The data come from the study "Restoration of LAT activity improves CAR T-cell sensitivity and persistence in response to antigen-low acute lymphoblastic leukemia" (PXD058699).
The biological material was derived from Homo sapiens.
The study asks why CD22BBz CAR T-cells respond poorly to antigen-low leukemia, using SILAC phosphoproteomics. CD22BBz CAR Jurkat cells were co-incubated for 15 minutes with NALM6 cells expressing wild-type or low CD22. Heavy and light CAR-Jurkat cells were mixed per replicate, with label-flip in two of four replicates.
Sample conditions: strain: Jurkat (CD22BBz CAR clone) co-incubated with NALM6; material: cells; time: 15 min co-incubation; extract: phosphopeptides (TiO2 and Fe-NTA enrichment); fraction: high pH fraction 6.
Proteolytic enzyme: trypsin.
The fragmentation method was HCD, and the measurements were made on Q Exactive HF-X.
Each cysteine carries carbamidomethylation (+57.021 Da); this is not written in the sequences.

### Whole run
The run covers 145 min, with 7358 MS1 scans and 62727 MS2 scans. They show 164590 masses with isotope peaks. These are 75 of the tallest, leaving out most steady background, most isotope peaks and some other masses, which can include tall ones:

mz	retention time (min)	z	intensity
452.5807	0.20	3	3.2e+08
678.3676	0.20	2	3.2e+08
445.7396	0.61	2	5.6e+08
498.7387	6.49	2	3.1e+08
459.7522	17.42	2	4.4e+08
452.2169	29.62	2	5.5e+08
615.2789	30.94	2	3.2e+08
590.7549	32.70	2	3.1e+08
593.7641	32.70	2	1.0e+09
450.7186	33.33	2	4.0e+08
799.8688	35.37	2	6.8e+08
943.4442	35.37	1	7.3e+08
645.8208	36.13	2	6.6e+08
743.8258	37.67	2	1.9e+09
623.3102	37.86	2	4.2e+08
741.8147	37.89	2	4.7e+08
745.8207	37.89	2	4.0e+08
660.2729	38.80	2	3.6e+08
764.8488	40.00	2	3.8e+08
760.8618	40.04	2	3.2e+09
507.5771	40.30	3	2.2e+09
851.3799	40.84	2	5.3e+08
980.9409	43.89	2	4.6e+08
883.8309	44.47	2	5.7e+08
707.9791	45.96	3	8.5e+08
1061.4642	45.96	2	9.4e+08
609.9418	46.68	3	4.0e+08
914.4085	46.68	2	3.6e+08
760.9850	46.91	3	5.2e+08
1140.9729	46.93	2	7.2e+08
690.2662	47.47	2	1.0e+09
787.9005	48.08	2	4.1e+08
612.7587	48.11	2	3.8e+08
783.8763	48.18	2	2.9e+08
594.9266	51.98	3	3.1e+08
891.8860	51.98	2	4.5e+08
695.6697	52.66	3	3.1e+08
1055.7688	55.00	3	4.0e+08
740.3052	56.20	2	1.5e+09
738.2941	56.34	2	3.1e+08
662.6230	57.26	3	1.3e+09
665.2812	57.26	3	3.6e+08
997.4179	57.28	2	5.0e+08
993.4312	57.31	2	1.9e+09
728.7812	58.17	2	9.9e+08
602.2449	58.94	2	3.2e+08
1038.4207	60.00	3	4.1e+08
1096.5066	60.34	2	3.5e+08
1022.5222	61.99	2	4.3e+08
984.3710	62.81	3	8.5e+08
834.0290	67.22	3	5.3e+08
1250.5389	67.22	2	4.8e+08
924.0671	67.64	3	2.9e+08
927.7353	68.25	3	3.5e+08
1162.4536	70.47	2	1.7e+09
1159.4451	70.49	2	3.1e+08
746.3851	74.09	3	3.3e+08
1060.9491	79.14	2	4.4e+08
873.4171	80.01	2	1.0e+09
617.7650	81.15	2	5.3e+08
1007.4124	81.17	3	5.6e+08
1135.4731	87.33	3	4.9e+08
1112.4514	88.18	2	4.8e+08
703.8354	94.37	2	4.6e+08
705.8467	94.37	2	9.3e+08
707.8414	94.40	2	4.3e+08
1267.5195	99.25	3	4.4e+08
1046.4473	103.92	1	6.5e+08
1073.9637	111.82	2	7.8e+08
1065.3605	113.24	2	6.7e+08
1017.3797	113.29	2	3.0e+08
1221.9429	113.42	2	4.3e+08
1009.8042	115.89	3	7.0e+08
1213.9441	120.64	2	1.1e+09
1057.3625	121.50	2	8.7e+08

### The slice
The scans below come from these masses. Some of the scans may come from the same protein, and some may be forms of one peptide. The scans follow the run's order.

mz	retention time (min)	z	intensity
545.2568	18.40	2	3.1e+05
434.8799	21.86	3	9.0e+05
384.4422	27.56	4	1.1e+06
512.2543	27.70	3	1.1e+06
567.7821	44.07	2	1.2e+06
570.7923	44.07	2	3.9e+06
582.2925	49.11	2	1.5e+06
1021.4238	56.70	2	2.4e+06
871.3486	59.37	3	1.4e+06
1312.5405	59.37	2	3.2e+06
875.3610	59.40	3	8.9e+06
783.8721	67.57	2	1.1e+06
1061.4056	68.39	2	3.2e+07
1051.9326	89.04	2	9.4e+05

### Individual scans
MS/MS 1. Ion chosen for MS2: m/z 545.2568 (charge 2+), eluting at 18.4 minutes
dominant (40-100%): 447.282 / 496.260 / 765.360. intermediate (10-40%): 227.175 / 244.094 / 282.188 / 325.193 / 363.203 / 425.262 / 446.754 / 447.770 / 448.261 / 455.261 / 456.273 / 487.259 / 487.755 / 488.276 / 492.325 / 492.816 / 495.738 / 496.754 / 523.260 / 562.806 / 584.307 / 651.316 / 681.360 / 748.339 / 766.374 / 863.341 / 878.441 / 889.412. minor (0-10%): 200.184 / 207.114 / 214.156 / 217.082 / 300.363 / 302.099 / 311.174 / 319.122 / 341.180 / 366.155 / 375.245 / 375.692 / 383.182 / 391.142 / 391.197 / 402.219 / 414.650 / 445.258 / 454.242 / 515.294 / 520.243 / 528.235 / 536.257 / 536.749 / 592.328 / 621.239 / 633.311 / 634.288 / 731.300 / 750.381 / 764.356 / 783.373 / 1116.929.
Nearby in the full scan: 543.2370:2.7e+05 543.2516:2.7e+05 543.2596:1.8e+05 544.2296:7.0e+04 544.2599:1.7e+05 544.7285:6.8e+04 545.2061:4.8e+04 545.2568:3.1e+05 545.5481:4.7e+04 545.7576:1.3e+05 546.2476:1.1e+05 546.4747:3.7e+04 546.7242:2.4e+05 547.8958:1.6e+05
Fragment matches: 325.19 is y3, 454.24 is y4, 621.24 is y5, 863.34 is y7, 227.18 is b2, 523.26 is y5-H3PO4, 651.32 is y6-H3PO4, 731.30 is y6-H2O, 765.36 is y7-H3PO4, 383.18 is y7-H3PO4 2+, 878.44 is y8-H3PO4, 496.26 is p-H3PO4 2+, 536.26 is p-H2O 2+, 536.75 is p-NH3 2+
Best match: LLNQS[Phospho]EGSR[Label:13C(6)]
How sure: 0.98

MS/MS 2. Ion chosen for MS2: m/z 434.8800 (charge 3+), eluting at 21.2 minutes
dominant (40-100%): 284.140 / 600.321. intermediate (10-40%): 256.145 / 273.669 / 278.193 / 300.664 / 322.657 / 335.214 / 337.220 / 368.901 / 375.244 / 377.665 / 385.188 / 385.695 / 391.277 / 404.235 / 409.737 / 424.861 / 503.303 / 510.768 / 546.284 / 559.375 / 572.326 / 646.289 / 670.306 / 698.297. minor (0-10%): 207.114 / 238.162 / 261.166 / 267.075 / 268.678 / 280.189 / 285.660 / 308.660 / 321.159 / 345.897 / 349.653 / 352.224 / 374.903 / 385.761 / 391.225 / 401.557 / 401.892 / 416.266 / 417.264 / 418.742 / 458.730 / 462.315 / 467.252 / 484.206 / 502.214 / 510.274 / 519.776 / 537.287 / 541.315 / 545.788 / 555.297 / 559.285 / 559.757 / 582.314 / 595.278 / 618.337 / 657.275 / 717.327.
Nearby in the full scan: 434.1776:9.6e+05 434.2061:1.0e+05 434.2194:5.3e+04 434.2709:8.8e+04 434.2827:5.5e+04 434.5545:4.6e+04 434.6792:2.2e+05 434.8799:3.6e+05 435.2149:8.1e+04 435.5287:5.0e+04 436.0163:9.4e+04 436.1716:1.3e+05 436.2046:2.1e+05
Fragment matches: 278.19 is y2, 375.24 is y3, 458.73 is y7 2+, 559.76 is y9 2+, 595.28 is y10 2+, 502.21 is b5, 261.17 is y2-NH3, 541.32 is y5-H3PO4, 352.22 is y6-H3PO4 2+, 409.74 is y7-H3PO4 2+, 467.25 is y8-H3PO4 2+, 510.77 is y9-H3PO4 2+, 546.28 is y10-H3PO4 2+, 484.21 is b5-H2O
Best match: LASDDR[Label:13C(6)]PS[Phospho]PPR[Label:13C(6)]
How sure: 0.99

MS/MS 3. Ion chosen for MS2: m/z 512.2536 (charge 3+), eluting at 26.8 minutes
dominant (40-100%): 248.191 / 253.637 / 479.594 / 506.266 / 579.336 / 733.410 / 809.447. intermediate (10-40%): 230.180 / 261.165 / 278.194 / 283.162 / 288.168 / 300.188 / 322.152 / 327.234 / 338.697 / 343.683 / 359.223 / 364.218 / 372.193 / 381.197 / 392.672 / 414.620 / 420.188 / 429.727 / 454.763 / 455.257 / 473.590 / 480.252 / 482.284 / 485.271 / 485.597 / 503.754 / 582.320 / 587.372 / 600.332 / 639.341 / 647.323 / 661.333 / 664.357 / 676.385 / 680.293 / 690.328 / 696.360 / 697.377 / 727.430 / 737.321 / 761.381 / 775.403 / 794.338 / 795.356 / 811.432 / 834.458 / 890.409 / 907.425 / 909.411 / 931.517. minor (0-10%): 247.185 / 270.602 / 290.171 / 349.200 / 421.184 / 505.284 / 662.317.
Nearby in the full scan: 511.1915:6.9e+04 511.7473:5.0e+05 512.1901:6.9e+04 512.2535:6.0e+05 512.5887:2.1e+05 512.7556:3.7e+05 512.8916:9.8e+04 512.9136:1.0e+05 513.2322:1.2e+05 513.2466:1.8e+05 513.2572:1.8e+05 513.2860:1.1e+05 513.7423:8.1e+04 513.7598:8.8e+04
Fragment matches: 278.19 is y2, 482.28 is y4, 579.34 is y5, 290.17 is y5 2+, 676.39 is y6, 338.70 is y6 2+, 733.41 is y7, 834.46 is y8, 931.52 is y9, 300.19 is b2, 261.17 is y2-NH3, 283.16 is b2-NH3, 506.27 is b4-H3PO4, 253.64 is b4-H3PO4 2+, 392.67 is b6-H2O 2+, 381.20 is b7-H3PO4 2+, 421.18 is b7-H2O 2+, 429.73 is b8-H3PO4 2+, 479.59 is p-H3PO4 3+
Best match: HR[Label:13C(6)]HS[Phospho]PTGPPGFPR[Label:13C(6)]
How sure: 0.99

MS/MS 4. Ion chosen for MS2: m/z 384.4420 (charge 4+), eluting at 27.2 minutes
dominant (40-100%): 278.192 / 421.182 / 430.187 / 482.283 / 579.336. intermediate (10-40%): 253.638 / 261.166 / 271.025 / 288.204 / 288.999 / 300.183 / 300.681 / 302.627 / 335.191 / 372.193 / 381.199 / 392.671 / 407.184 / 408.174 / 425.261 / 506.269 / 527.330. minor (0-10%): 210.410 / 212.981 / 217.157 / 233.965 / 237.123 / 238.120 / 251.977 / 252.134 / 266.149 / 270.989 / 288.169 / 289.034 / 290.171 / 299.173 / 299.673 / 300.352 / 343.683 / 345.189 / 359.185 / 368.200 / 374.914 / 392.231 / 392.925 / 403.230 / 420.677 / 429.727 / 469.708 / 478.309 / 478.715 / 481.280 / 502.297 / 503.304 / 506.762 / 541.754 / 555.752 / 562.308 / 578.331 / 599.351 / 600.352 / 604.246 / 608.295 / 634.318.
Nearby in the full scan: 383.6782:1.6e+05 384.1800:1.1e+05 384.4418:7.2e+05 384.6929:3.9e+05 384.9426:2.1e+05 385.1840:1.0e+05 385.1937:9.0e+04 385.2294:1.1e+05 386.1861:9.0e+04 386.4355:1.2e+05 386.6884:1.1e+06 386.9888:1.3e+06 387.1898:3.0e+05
The same neutral mass as scan 3, at another charge and at about the same time. Shared peaks include that scan's y2, y4, y5 and y5 2+.
Fragment matches: 278.19 is y2, 425.26 is y3, 482.28 is y4, 579.34 is y5, 290.17 is y5 2+, 604.25 is b4, 302.63 is b4 2+, 430.19 is b7 2+, 478.72 is b8 2+, 555.75 is b10 2+, 261.17 is y2-NH3, 562.31 is y5-NH3, 506.27 is b4-H3PO4, 253.64 is b4-H3PO4 2+, 392.67 is b6-H2O 2+, 381.20 is b7-H3PO4 2+, 421.18 is b7-H2O 2+, 429.73 is b8-H3PO4 2+, 469.71 is b8-H2O 2+, 506.76 is b10-H3PO4 2+, 252.13 is internal GPP
Best match: HR[Label:13C(6)]HS[Phospho]PTGPPGFPR[Label:13C(6)]
How sure: 0.99

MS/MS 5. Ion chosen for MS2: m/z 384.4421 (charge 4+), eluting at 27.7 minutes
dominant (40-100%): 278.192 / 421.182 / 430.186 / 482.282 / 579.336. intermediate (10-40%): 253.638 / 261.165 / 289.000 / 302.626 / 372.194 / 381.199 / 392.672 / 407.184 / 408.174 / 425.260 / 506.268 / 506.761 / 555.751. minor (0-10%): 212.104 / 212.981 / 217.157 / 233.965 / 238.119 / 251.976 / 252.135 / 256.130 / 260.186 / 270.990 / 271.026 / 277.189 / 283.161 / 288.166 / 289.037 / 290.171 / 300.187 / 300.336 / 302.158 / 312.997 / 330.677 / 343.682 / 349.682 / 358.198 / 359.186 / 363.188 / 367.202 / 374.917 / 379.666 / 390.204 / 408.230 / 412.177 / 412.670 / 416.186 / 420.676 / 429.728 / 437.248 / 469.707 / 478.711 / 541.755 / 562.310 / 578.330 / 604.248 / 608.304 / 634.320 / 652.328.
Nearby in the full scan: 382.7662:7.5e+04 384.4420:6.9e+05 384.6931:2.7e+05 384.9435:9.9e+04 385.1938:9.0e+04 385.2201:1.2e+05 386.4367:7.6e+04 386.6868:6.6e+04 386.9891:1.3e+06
Same neutral mass as scan 3, in a different charge state. Recurring here: that scan's b2, y2, y4, y5 and y5 2+.
Fragment matches: 278.19 is y2, 425.26 is y3, 482.28 is y4, 579.34 is y5, 290.17 is y5 2+, 300.19 is b2, 437.25 is b3, 604.25 is b4, 302.63 is b4 2+, 430.19 is b7 2+, 478.71 is b8 2+, 555.75 is b10 2+, 261.17 is y2-NH3, 408.23 is y3-NH3, 562.31 is y5-NH3, 283.16 is b2-NH3, 506.27 is b4-H3PO4, 253.64 is b4-H3PO4 2+, 392.67 is b6-H2O 2+, 381.20 is b7-H3PO4 2+, 421.18 is b7-H2O 2+, 429.73 is b8-H3PO4 2+, 469.71 is b8-H2O 2+, 506.76 is b10-H3PO4 2+, 238.12 is internal PTG-H2O, 252.14 is internal GPP, 256.13 is internal PTG
Best match: HR[Label:13C(6)]HS[Phospho]PTGPPGFPR[Label:13C(6)]
How sure: 0.99

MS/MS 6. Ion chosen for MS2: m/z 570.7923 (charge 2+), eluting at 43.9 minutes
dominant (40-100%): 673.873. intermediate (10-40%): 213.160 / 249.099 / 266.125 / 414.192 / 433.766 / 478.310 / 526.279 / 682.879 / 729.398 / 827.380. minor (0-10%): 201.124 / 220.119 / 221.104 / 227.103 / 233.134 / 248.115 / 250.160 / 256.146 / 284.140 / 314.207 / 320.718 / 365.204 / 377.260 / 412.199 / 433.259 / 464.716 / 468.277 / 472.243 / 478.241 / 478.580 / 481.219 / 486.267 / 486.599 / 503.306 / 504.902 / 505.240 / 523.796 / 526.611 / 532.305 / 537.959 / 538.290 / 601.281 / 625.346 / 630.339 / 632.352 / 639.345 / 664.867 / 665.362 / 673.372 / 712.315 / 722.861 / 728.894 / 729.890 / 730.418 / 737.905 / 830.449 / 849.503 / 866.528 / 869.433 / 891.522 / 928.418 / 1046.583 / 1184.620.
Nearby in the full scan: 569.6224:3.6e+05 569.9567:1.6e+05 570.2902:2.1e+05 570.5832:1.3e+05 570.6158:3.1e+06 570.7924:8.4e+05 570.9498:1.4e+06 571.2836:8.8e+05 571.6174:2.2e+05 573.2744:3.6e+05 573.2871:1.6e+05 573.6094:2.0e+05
Fragment matches: 377.26 is y3, 601.28 is y5, 827.38 is y7, 414.19 is y7 2+, 928.42 is y8, 464.72 is y8 2+, 213.16 is b2, 314.21 is b3, 503.31 is y5-H3PO4, 632.35 is y6-H3PO4, 712.32 is y6-H2O, 729.40 is y7-H3PO4, 365.20 is y7-H3PO4 2+, 830.45 is y8-H3PO4, 505.24 is y9-H2O 2+
Best match: LVTPEGS[Phospho]PVR[Label:13C(6)]
How sure: 0.99

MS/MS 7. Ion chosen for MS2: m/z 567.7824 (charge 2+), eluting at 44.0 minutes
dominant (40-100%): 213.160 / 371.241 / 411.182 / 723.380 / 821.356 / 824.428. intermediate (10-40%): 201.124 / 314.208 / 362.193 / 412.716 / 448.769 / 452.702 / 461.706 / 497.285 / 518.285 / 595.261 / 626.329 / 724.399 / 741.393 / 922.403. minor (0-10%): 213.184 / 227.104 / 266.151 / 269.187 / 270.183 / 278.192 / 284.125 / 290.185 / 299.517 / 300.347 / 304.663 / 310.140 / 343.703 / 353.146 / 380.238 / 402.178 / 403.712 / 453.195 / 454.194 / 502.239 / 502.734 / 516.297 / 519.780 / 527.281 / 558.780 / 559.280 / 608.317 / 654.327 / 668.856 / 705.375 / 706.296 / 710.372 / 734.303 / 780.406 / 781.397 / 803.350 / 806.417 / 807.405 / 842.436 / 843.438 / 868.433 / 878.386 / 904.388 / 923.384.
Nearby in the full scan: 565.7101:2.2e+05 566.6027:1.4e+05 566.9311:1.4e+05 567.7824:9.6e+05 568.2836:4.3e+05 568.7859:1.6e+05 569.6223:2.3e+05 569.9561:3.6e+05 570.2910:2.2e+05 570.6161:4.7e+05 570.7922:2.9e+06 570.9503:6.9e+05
Relative to scan 6, this peptide measures about 6.02 Da lighter. Recurring here: scan 6's b2 and b3. Shifted by that mass, divided by the ion's charge: that scan's y3 to 371.24, y5 to 595.26, y7 to 821.36, y7 2+ to 411.18, y8 to 922.40.
Fragment matches: 371.24 is y3, 595.26 is y5, 821.36 is y7, 411.18 is y7 2+, 922.40 is y8, 461.71 is y8 2+, 213.16 is b2, 314.21 is b3, 497.29 is y5-H3PO4, 626.33 is y6-H3PO4, 706.30 is y6-H2O, 723.38 is y7-H3PO4, 803.35 is y7-H2O, 362.19 is y7-H3PO4 2+, 402.18 is y7-H2O 2+, 824.43 is y8-H3PO4, 904.39 is y8-H2O, 412.72 is y8-H3PO4 2+, 452.70 is y8-H2O 2+, 453.20 is y8-NH3 2+, 502.24 is y9-H2O 2+, 558.78 is p-H2O 2+, 201.12 is internal VT, 227.10 is internal PE, 284.13 is internal PEG, 559.28 is p-H2O 2+ iso1
Best match: LVTPEGS[Phospho]PVR
How sure: 0.90

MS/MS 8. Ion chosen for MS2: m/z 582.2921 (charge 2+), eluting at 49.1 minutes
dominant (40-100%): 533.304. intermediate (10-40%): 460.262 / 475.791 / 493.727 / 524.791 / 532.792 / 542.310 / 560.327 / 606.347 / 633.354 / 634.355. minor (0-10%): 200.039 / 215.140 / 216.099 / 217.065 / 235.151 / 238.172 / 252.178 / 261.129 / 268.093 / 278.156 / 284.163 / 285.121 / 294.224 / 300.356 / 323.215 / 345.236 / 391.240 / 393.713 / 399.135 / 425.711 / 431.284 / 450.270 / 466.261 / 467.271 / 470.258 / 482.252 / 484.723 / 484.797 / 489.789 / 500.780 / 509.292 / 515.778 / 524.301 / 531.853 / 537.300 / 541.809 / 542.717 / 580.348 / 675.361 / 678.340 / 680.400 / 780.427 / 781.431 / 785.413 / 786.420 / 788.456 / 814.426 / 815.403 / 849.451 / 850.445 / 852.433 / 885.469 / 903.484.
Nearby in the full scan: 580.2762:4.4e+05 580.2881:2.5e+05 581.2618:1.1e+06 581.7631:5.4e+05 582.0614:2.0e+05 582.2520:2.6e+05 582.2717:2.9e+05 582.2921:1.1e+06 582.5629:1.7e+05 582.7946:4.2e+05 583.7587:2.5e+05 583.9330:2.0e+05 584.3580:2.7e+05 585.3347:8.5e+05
Fragment matches: 252.18 is y2, 323.22 is y3, 509.29 is y4, 606.35 is y5, 278.16 is b2, 391.24 is b3, 235.15 is y2-NH3, 675.36 is y6-H3PO4, 788.46 is y7-H3PO4, 475.79 is y8-H3PO4 2+, 515.78 is y8-H2O 2+, 261.13 is b2-NH3, 460.26 is b4-H3PO4, 814.43 is b7-H3PO4, 885.47 is b8-H3PO4, 533.30 is p-H3PO4 2+
Best match: DR[Label:13C(6)]LS[Phospho]PWAAR[Label:13C(6)]
How sure: 0.99

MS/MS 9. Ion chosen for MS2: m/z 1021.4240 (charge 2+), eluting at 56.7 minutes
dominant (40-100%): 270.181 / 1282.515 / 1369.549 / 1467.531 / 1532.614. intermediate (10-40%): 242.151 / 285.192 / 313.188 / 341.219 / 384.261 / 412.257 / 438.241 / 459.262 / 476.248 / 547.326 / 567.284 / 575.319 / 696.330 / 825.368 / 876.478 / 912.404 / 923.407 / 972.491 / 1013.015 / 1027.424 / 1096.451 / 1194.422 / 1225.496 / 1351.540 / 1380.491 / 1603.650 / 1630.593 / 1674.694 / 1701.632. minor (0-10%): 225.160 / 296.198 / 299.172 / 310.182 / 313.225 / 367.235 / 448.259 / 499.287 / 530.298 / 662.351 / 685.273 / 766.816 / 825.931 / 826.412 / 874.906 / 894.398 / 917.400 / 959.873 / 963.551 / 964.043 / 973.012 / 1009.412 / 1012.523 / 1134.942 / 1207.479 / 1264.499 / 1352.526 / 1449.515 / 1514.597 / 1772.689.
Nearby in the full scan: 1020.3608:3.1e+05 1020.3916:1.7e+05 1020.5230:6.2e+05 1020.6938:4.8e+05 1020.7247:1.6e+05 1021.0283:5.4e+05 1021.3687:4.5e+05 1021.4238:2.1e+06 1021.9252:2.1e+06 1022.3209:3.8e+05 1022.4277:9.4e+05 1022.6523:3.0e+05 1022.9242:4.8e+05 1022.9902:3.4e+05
Fragment matches: 310.18 is y2, 438.24 is y3, 567.28 is y4, 696.33 is y5, 825.37 is y6, 912.40 is y7, 1027.42 is y8, 1194.42 is y9, 1380.49 is y11, 1467.53 is y12, 1630.59 is y13, 1701.63 is y14, 270.18 is b3, 341.22 is b4, 412.26 is b5, 575.32 is b6, 662.35 is b7, 894.40 is y7-H2O, 1009.41 is y8-H2O, 1096.45 is y9-H3PO4, 1225.50 is y10-H3PO4, 1282.52 is y11-H3PO4, 1369.55 is y12-H3PO4, 1449.52 is y12-H2O, 685.27 is y12-H3PO4 2+, 1532.61 is y13-H3PO4, 766.82 is y13-H3PO4 2+, 1603.65 is y14-H3PO4, 1674.69 is y15-H3PO4, 313.23 is a4, 384.26 is a5, 547.33 is a6, 242.15 is internal VAA
Best match: GLVAAYSGES[Phospho]DSEEEQER[Label:13C(6)]
How sure: 0.95

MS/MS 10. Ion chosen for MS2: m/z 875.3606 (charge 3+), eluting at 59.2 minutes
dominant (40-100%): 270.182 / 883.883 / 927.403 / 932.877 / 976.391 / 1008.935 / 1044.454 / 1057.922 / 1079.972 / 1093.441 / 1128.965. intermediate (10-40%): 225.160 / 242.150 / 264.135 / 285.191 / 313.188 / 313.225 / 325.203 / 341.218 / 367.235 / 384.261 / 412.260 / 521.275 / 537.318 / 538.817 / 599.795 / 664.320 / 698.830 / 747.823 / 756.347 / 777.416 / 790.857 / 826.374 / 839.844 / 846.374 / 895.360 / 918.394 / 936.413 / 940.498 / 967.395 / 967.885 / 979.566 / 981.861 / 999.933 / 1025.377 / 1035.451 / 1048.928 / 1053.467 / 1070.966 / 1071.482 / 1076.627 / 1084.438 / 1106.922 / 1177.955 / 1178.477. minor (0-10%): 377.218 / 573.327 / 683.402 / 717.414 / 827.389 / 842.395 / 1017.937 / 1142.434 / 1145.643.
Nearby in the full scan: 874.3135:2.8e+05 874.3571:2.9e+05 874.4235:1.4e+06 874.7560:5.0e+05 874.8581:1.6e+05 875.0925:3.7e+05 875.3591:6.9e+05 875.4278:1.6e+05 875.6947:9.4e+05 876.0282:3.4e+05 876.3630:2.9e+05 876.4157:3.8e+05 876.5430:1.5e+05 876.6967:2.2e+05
Relative to scan 9, the neutral mass is about 582.23 Da heavier. Shared peaks include scan 9's b3, b4 and b5.
Fragment matches: 521.28 is y5, 683.40 is y6, 940.50 is y8, 599.80 is y10 2+, 664.32 is y11 2+, 747.82 is y12 2+, 981.86 is y16 2+, 1025.38 is y17 2+, 1106.92 is y18 2+, 1142.43 is y19 2+, 1177.96 is y20 2+, 270.18 is b3, 341.22 is b4, 412.26 is b5, 698.83 is y12-H3PO4 2+, 756.35 is y13-H3PO4 2+, 839.84 is y14-H3PO4 2+, 932.88 is y16-H3PO4 2+, 976.39 is y17-H3PO4 2+, 1057.92 is y18-H3PO4 2+, 1093.44 is y19-H3PO4 2+, 1128.97 is y20-H3PO4 2+, 1178.48 is y21-H3PO4 2+, 313.23 is a4, 384.26 is a5, 242.15 is internal VAA
Best match: GLVAAYSGES[Phospho]DS[Phospho]EEEQER[Label:13C(6)]GGPER[Label:13C(6)]
How sure: 0.99

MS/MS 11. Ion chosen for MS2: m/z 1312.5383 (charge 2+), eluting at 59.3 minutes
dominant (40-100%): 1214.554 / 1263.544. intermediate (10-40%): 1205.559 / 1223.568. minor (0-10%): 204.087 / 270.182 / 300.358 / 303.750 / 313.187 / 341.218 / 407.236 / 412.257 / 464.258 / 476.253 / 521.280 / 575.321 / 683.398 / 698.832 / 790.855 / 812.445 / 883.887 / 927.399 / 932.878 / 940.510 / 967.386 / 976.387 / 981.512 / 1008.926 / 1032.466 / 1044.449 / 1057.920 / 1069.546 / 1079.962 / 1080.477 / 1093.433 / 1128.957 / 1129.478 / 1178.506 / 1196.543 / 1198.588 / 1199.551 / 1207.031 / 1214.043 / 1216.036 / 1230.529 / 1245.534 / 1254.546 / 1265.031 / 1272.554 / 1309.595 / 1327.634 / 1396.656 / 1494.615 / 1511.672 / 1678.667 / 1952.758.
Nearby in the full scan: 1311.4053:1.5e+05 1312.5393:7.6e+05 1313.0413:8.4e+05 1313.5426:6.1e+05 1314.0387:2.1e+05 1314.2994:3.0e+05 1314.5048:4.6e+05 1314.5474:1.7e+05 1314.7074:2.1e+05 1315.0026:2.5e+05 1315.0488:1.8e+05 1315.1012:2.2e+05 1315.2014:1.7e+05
Same neutral mass as scan 10, at another charge and at about the same time. Recurring here: that scan's b3, b4, b5, y5, y6 and y8.
Fragment matches: 407.24 is y3, 464.26 is y4, 521.28 is y5, 683.40 is y6, 812.45 is y7, 940.51 is y8, 1069.55 is y9, 1198.59 is y10, 1327.63 is y11, 1494.62 is y12, 270.18 is b3, 341.22 is b4, 412.26 is b5, 575.32 is b6, 1396.66 is y12-H3PO4, 698.83 is y12-H3PO4 2+, 1511.67 is y13-H3PO4, 1678.67 is y14-H3PO4, 932.88 is y16-H3PO4 2+, 976.39 is y17-H3PO4 2+, 1057.92 is y18-H3PO4 2+, 1093.43 is y19-H3PO4 2+, 1128.96 is y20-H3PO4 2+, 1178.51 is y21-H3PO4 2+, 1032.47 is b11-H3PO4, 1263.54 is p-H3PO4 2+
Best match: GLVAAYSGES[Phospho]DS[Phospho]EEEQER[Label:13C(6)]GGPER[Label:13C(6)]
How sure: 0.90
Alternatives: GLVAAYS[Phospho]GESDS[Phospho]EEEQER[Label:13C(6)]GGPER[Label:13C(6)], probability 0.10
The doubt is over which residue is modified.

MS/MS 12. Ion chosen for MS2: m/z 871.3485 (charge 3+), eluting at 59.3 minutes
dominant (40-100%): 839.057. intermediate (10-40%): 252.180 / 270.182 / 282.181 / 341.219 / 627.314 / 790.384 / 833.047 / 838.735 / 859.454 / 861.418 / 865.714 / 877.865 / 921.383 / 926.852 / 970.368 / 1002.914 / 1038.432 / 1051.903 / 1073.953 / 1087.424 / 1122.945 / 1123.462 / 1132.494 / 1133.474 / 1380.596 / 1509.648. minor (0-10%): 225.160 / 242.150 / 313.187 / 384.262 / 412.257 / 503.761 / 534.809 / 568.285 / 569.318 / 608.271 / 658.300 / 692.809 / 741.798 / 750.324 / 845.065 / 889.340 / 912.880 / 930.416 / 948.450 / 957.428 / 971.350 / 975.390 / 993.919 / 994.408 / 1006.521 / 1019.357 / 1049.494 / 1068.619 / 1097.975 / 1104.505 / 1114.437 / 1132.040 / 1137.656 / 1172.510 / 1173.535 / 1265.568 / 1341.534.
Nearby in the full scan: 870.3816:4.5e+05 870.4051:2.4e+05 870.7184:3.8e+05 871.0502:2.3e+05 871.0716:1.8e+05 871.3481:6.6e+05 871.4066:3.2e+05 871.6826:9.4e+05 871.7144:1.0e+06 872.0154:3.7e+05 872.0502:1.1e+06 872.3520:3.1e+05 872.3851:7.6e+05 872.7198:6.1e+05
Relative to scan 10, this peptide measures about 12.04 Da lighter. Recurring here: scan 10's b3, b4 and b5. Shifted by that mass, divided by the ion's charge: scan 10's y11 2+ to 658.30, y12 2+ to 741.80, y17 2+ to 1019.36.
Fragment matches: 658.30 is y11 2+, 741.80 is y12 2+, 1019.36 is y17 2+, 270.18 is b3, 341.22 is b4, 412.26 is b5, 692.81 is y12-H3PO4 2+, 750.32 is y13-H3PO4 2+, 926.85 is y16-H3PO4 2+, 970.37 is y17-H3PO4 2+, 1051.90 is y18-H3PO4 2+, 1087.42 is y19-H3PO4 2+, 1122.95 is y20-H3PO4 2+, 384.26 is a5
Best match: GLVAAYSGES[Phospho]DS[Phospho]EEEQERGGPER
How sure: 0.85

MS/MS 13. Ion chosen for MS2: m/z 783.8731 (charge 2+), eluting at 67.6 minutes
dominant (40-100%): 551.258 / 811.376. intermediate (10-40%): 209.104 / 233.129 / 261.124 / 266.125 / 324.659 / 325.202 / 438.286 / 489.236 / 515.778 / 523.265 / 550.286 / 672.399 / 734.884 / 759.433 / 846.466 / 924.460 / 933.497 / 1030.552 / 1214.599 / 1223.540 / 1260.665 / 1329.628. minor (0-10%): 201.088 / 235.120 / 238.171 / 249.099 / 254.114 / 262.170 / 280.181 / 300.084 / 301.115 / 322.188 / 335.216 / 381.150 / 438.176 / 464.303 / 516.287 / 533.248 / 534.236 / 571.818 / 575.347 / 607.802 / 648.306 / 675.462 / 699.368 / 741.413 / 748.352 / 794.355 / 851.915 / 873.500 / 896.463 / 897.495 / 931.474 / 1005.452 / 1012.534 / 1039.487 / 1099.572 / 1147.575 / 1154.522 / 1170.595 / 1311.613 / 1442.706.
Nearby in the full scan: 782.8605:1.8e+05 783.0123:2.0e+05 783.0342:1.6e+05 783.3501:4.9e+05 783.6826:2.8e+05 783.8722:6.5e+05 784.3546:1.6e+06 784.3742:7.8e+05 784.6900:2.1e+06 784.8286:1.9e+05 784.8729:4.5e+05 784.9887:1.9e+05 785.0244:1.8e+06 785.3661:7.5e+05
Fragment matches: 280.18 is y2, 464.30 is y4, 748.35 is y12 2+, 209.10 is b2, 322.19 is b3, 262.17 is y2-H2O, 1147.58 is y10-H3PO4, 1260.67 is y11-H3PO4, 699.37 is y12-H3PO4 2+, 734.88 is p-H3PO4 2+
Best match: AHLS[Phospho]ENELEALEK[Label:2H(4)]
How sure: 0.75

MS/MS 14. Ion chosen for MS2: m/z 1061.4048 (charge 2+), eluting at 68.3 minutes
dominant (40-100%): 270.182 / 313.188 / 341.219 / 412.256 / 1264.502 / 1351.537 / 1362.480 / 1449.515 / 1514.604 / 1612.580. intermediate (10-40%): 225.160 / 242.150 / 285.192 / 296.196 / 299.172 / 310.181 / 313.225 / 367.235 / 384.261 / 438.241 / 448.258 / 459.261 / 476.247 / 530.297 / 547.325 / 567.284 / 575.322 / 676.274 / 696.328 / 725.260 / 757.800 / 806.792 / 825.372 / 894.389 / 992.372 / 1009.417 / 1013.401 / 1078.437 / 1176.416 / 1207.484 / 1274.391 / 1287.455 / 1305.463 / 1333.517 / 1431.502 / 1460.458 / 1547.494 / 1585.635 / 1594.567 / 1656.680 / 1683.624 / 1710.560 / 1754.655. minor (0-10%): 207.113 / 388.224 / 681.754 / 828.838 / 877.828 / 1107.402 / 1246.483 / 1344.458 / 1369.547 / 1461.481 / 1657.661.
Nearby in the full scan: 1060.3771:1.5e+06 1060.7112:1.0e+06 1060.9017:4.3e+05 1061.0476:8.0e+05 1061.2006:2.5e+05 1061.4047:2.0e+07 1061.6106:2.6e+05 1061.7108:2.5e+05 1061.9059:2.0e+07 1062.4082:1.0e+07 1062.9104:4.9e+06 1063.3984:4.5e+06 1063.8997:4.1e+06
Against scan 9, the neutral mass is about 79.96 Da heavier. Shared peaks include that scan's b4, b5, b6, y2, y3, y4, y5 and y6. Shifted by that mass: scan 9's y7 to 992.37, y8 to 1107.40, y9 to 1274.39, y11 to 1460.46, y12 to 1547.49.
Fragment matches: 310.18 is y2, 438.24 is y3, 567.28 is y4, 696.33 is y5, 825.37 is y6, 992.37 is y7, 1107.40 is y8, 1274.39 is y9, 1460.46 is y11, 1547.49 is y12, 1710.56 is y13, 270.18 is b3, 341.22 is b4, 412.26 is b5, 575.32 is b6, 894.39 is y7-H3PO4, 1009.42 is y8-H3PO4, 1176.42 is y9-H3PO4, 1305.46 is y10-H3PO4, 1362.48 is y11-H3PO4, 1449.52 is y12-H3PO4, 725.26 is y12-H3PO4 2+, 1612.58 is y13-H3PO4, 806.79 is y13-H3PO4 2+, 1683.62 is y14-H3PO4, 1754.66 is y15-H3PO4, 877.83 is y15-H3PO4 2+, 313.23 is a4, 384.26 is a5, 547.33 is a6, 242.15 is internal VAA
Best match: GLVAAYSGES[Phospho]DS[Phospho]EEEQER[Label:13C(6)]
How sure: 0.99

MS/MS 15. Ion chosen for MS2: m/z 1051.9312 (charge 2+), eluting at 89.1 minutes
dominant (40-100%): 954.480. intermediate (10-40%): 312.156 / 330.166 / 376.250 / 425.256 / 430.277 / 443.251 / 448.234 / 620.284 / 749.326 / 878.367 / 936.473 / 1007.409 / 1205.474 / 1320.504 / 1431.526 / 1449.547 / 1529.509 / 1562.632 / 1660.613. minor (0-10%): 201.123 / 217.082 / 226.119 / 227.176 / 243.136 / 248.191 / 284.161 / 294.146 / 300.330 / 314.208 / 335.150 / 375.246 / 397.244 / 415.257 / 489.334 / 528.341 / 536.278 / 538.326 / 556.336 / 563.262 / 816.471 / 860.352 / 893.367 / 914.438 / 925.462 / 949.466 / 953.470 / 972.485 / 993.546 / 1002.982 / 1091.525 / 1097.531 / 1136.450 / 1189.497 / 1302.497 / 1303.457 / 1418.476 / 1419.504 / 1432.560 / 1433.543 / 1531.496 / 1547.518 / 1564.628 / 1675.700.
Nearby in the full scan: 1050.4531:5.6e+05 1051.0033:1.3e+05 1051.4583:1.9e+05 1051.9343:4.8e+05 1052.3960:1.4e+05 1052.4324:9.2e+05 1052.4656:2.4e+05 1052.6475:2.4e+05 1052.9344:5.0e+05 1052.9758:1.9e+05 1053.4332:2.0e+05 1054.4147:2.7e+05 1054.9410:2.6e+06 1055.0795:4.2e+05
Fragment matches: 335.15 is y2, 448.23 is y3, 563.26 is y4, 620.28 is y5, 749.33 is y6, 878.37 is y7, 1007.41 is y8, 1136.45 is y9, 1303.46 is y10, 1418.48 is y11, 1547.52 is y12, 1660.61 is y13, 217.08 is b2, 330.17 is b3, 443.25 is b4, 556.34 is b5, 860.35 is y7-H2O, 1205.47 is y10-H3PO4, 1320.50 is y11-H3PO4, 1449.55 is y12-H3PO4, 1529.51 is y12-H2O, 1562.63 is y13-H3PO4, 1675.70 is y14-H3PO4, 312.16 is b3-H2O, 538.33 is b5-H2O, 415.26 is a4, 528.34 is a5, 201.12 is internal SL, 227.18 is internal LL, 243.14 is internal LE, 314.21 is internal SLL
Best match: ESLLLEDS[Phospho]EEEEGDLCR
How sure: 0.99

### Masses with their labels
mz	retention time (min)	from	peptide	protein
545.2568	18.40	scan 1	LLNQS[Phospho]EGSR[Label:13C(6)]	CEP128
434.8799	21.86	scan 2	LASDDR[Label:13C(6)]PS[Phospho]PPR[Label:13C(6)]	RBM10
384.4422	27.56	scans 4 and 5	HR[Label:13C(6)]HS[Phospho]PTGPPGFPR[Label:13C(6)]	RBM10
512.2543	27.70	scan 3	HR[Label:13C(6)]HS[Phospho]PTGPPGFPR[Label:13C(6)]	RBM10
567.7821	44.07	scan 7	LVTPEGS[Phospho]PVR	MAP4K1
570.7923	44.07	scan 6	LVTPEGS[Phospho]PVR[Label:13C(6)]	MAP4K1
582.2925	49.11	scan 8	DR[Label:13C(6)]LS[Phospho]PWAAR[Label:13C(6)]	CEP128
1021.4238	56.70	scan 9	GLVAAYSGES[Phospho]DSEEEQER[Label:13C(6)]	RBM10
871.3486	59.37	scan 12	GLVAAYSGES[Phospho]DS[Phospho]EEEQERGGPER	RBM10
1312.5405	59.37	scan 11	GLVAAYSGES[Phospho]DS[Phospho]EEEQER[Label:13C(6)]GGPER[Label:13C(6)] (site uncertain)	RBM10
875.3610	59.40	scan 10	GLVAAYSGES[Phospho]DS[Phospho]EEEQER[Label:13C(6)]GGPER[Label:13C(6)]	RBM10
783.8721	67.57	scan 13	AHLS[Phospho]ENELEALEK[Label:2H(4)] (uncertain)	RBM10, if the peptide is right
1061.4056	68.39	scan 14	GLVAAYSGES[Phospho]DS[Phospho]EEEQER[Label:13C(6)]	RBM10
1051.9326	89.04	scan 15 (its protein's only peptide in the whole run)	ESLLLEDS[Phospho]EEEEGDLCR	MARCHF7 (rests on one peptide)

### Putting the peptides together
- Scans 1 and 8: 2 peptides of Centrosomal protein of 128 kDa (CEP128, Q6ZU80). These scans cover residues 15-23 and 294-302 of its 1094 residues.
- Scans 2, 3, 4, 5, 9, 10, 11, 12 and 14: 4 peptides of RNA-binding protein 10 (RBM10, P98175). These scans cover residues 86-98 and 716-749 of its 930 residues. Scan 13 may belong here too.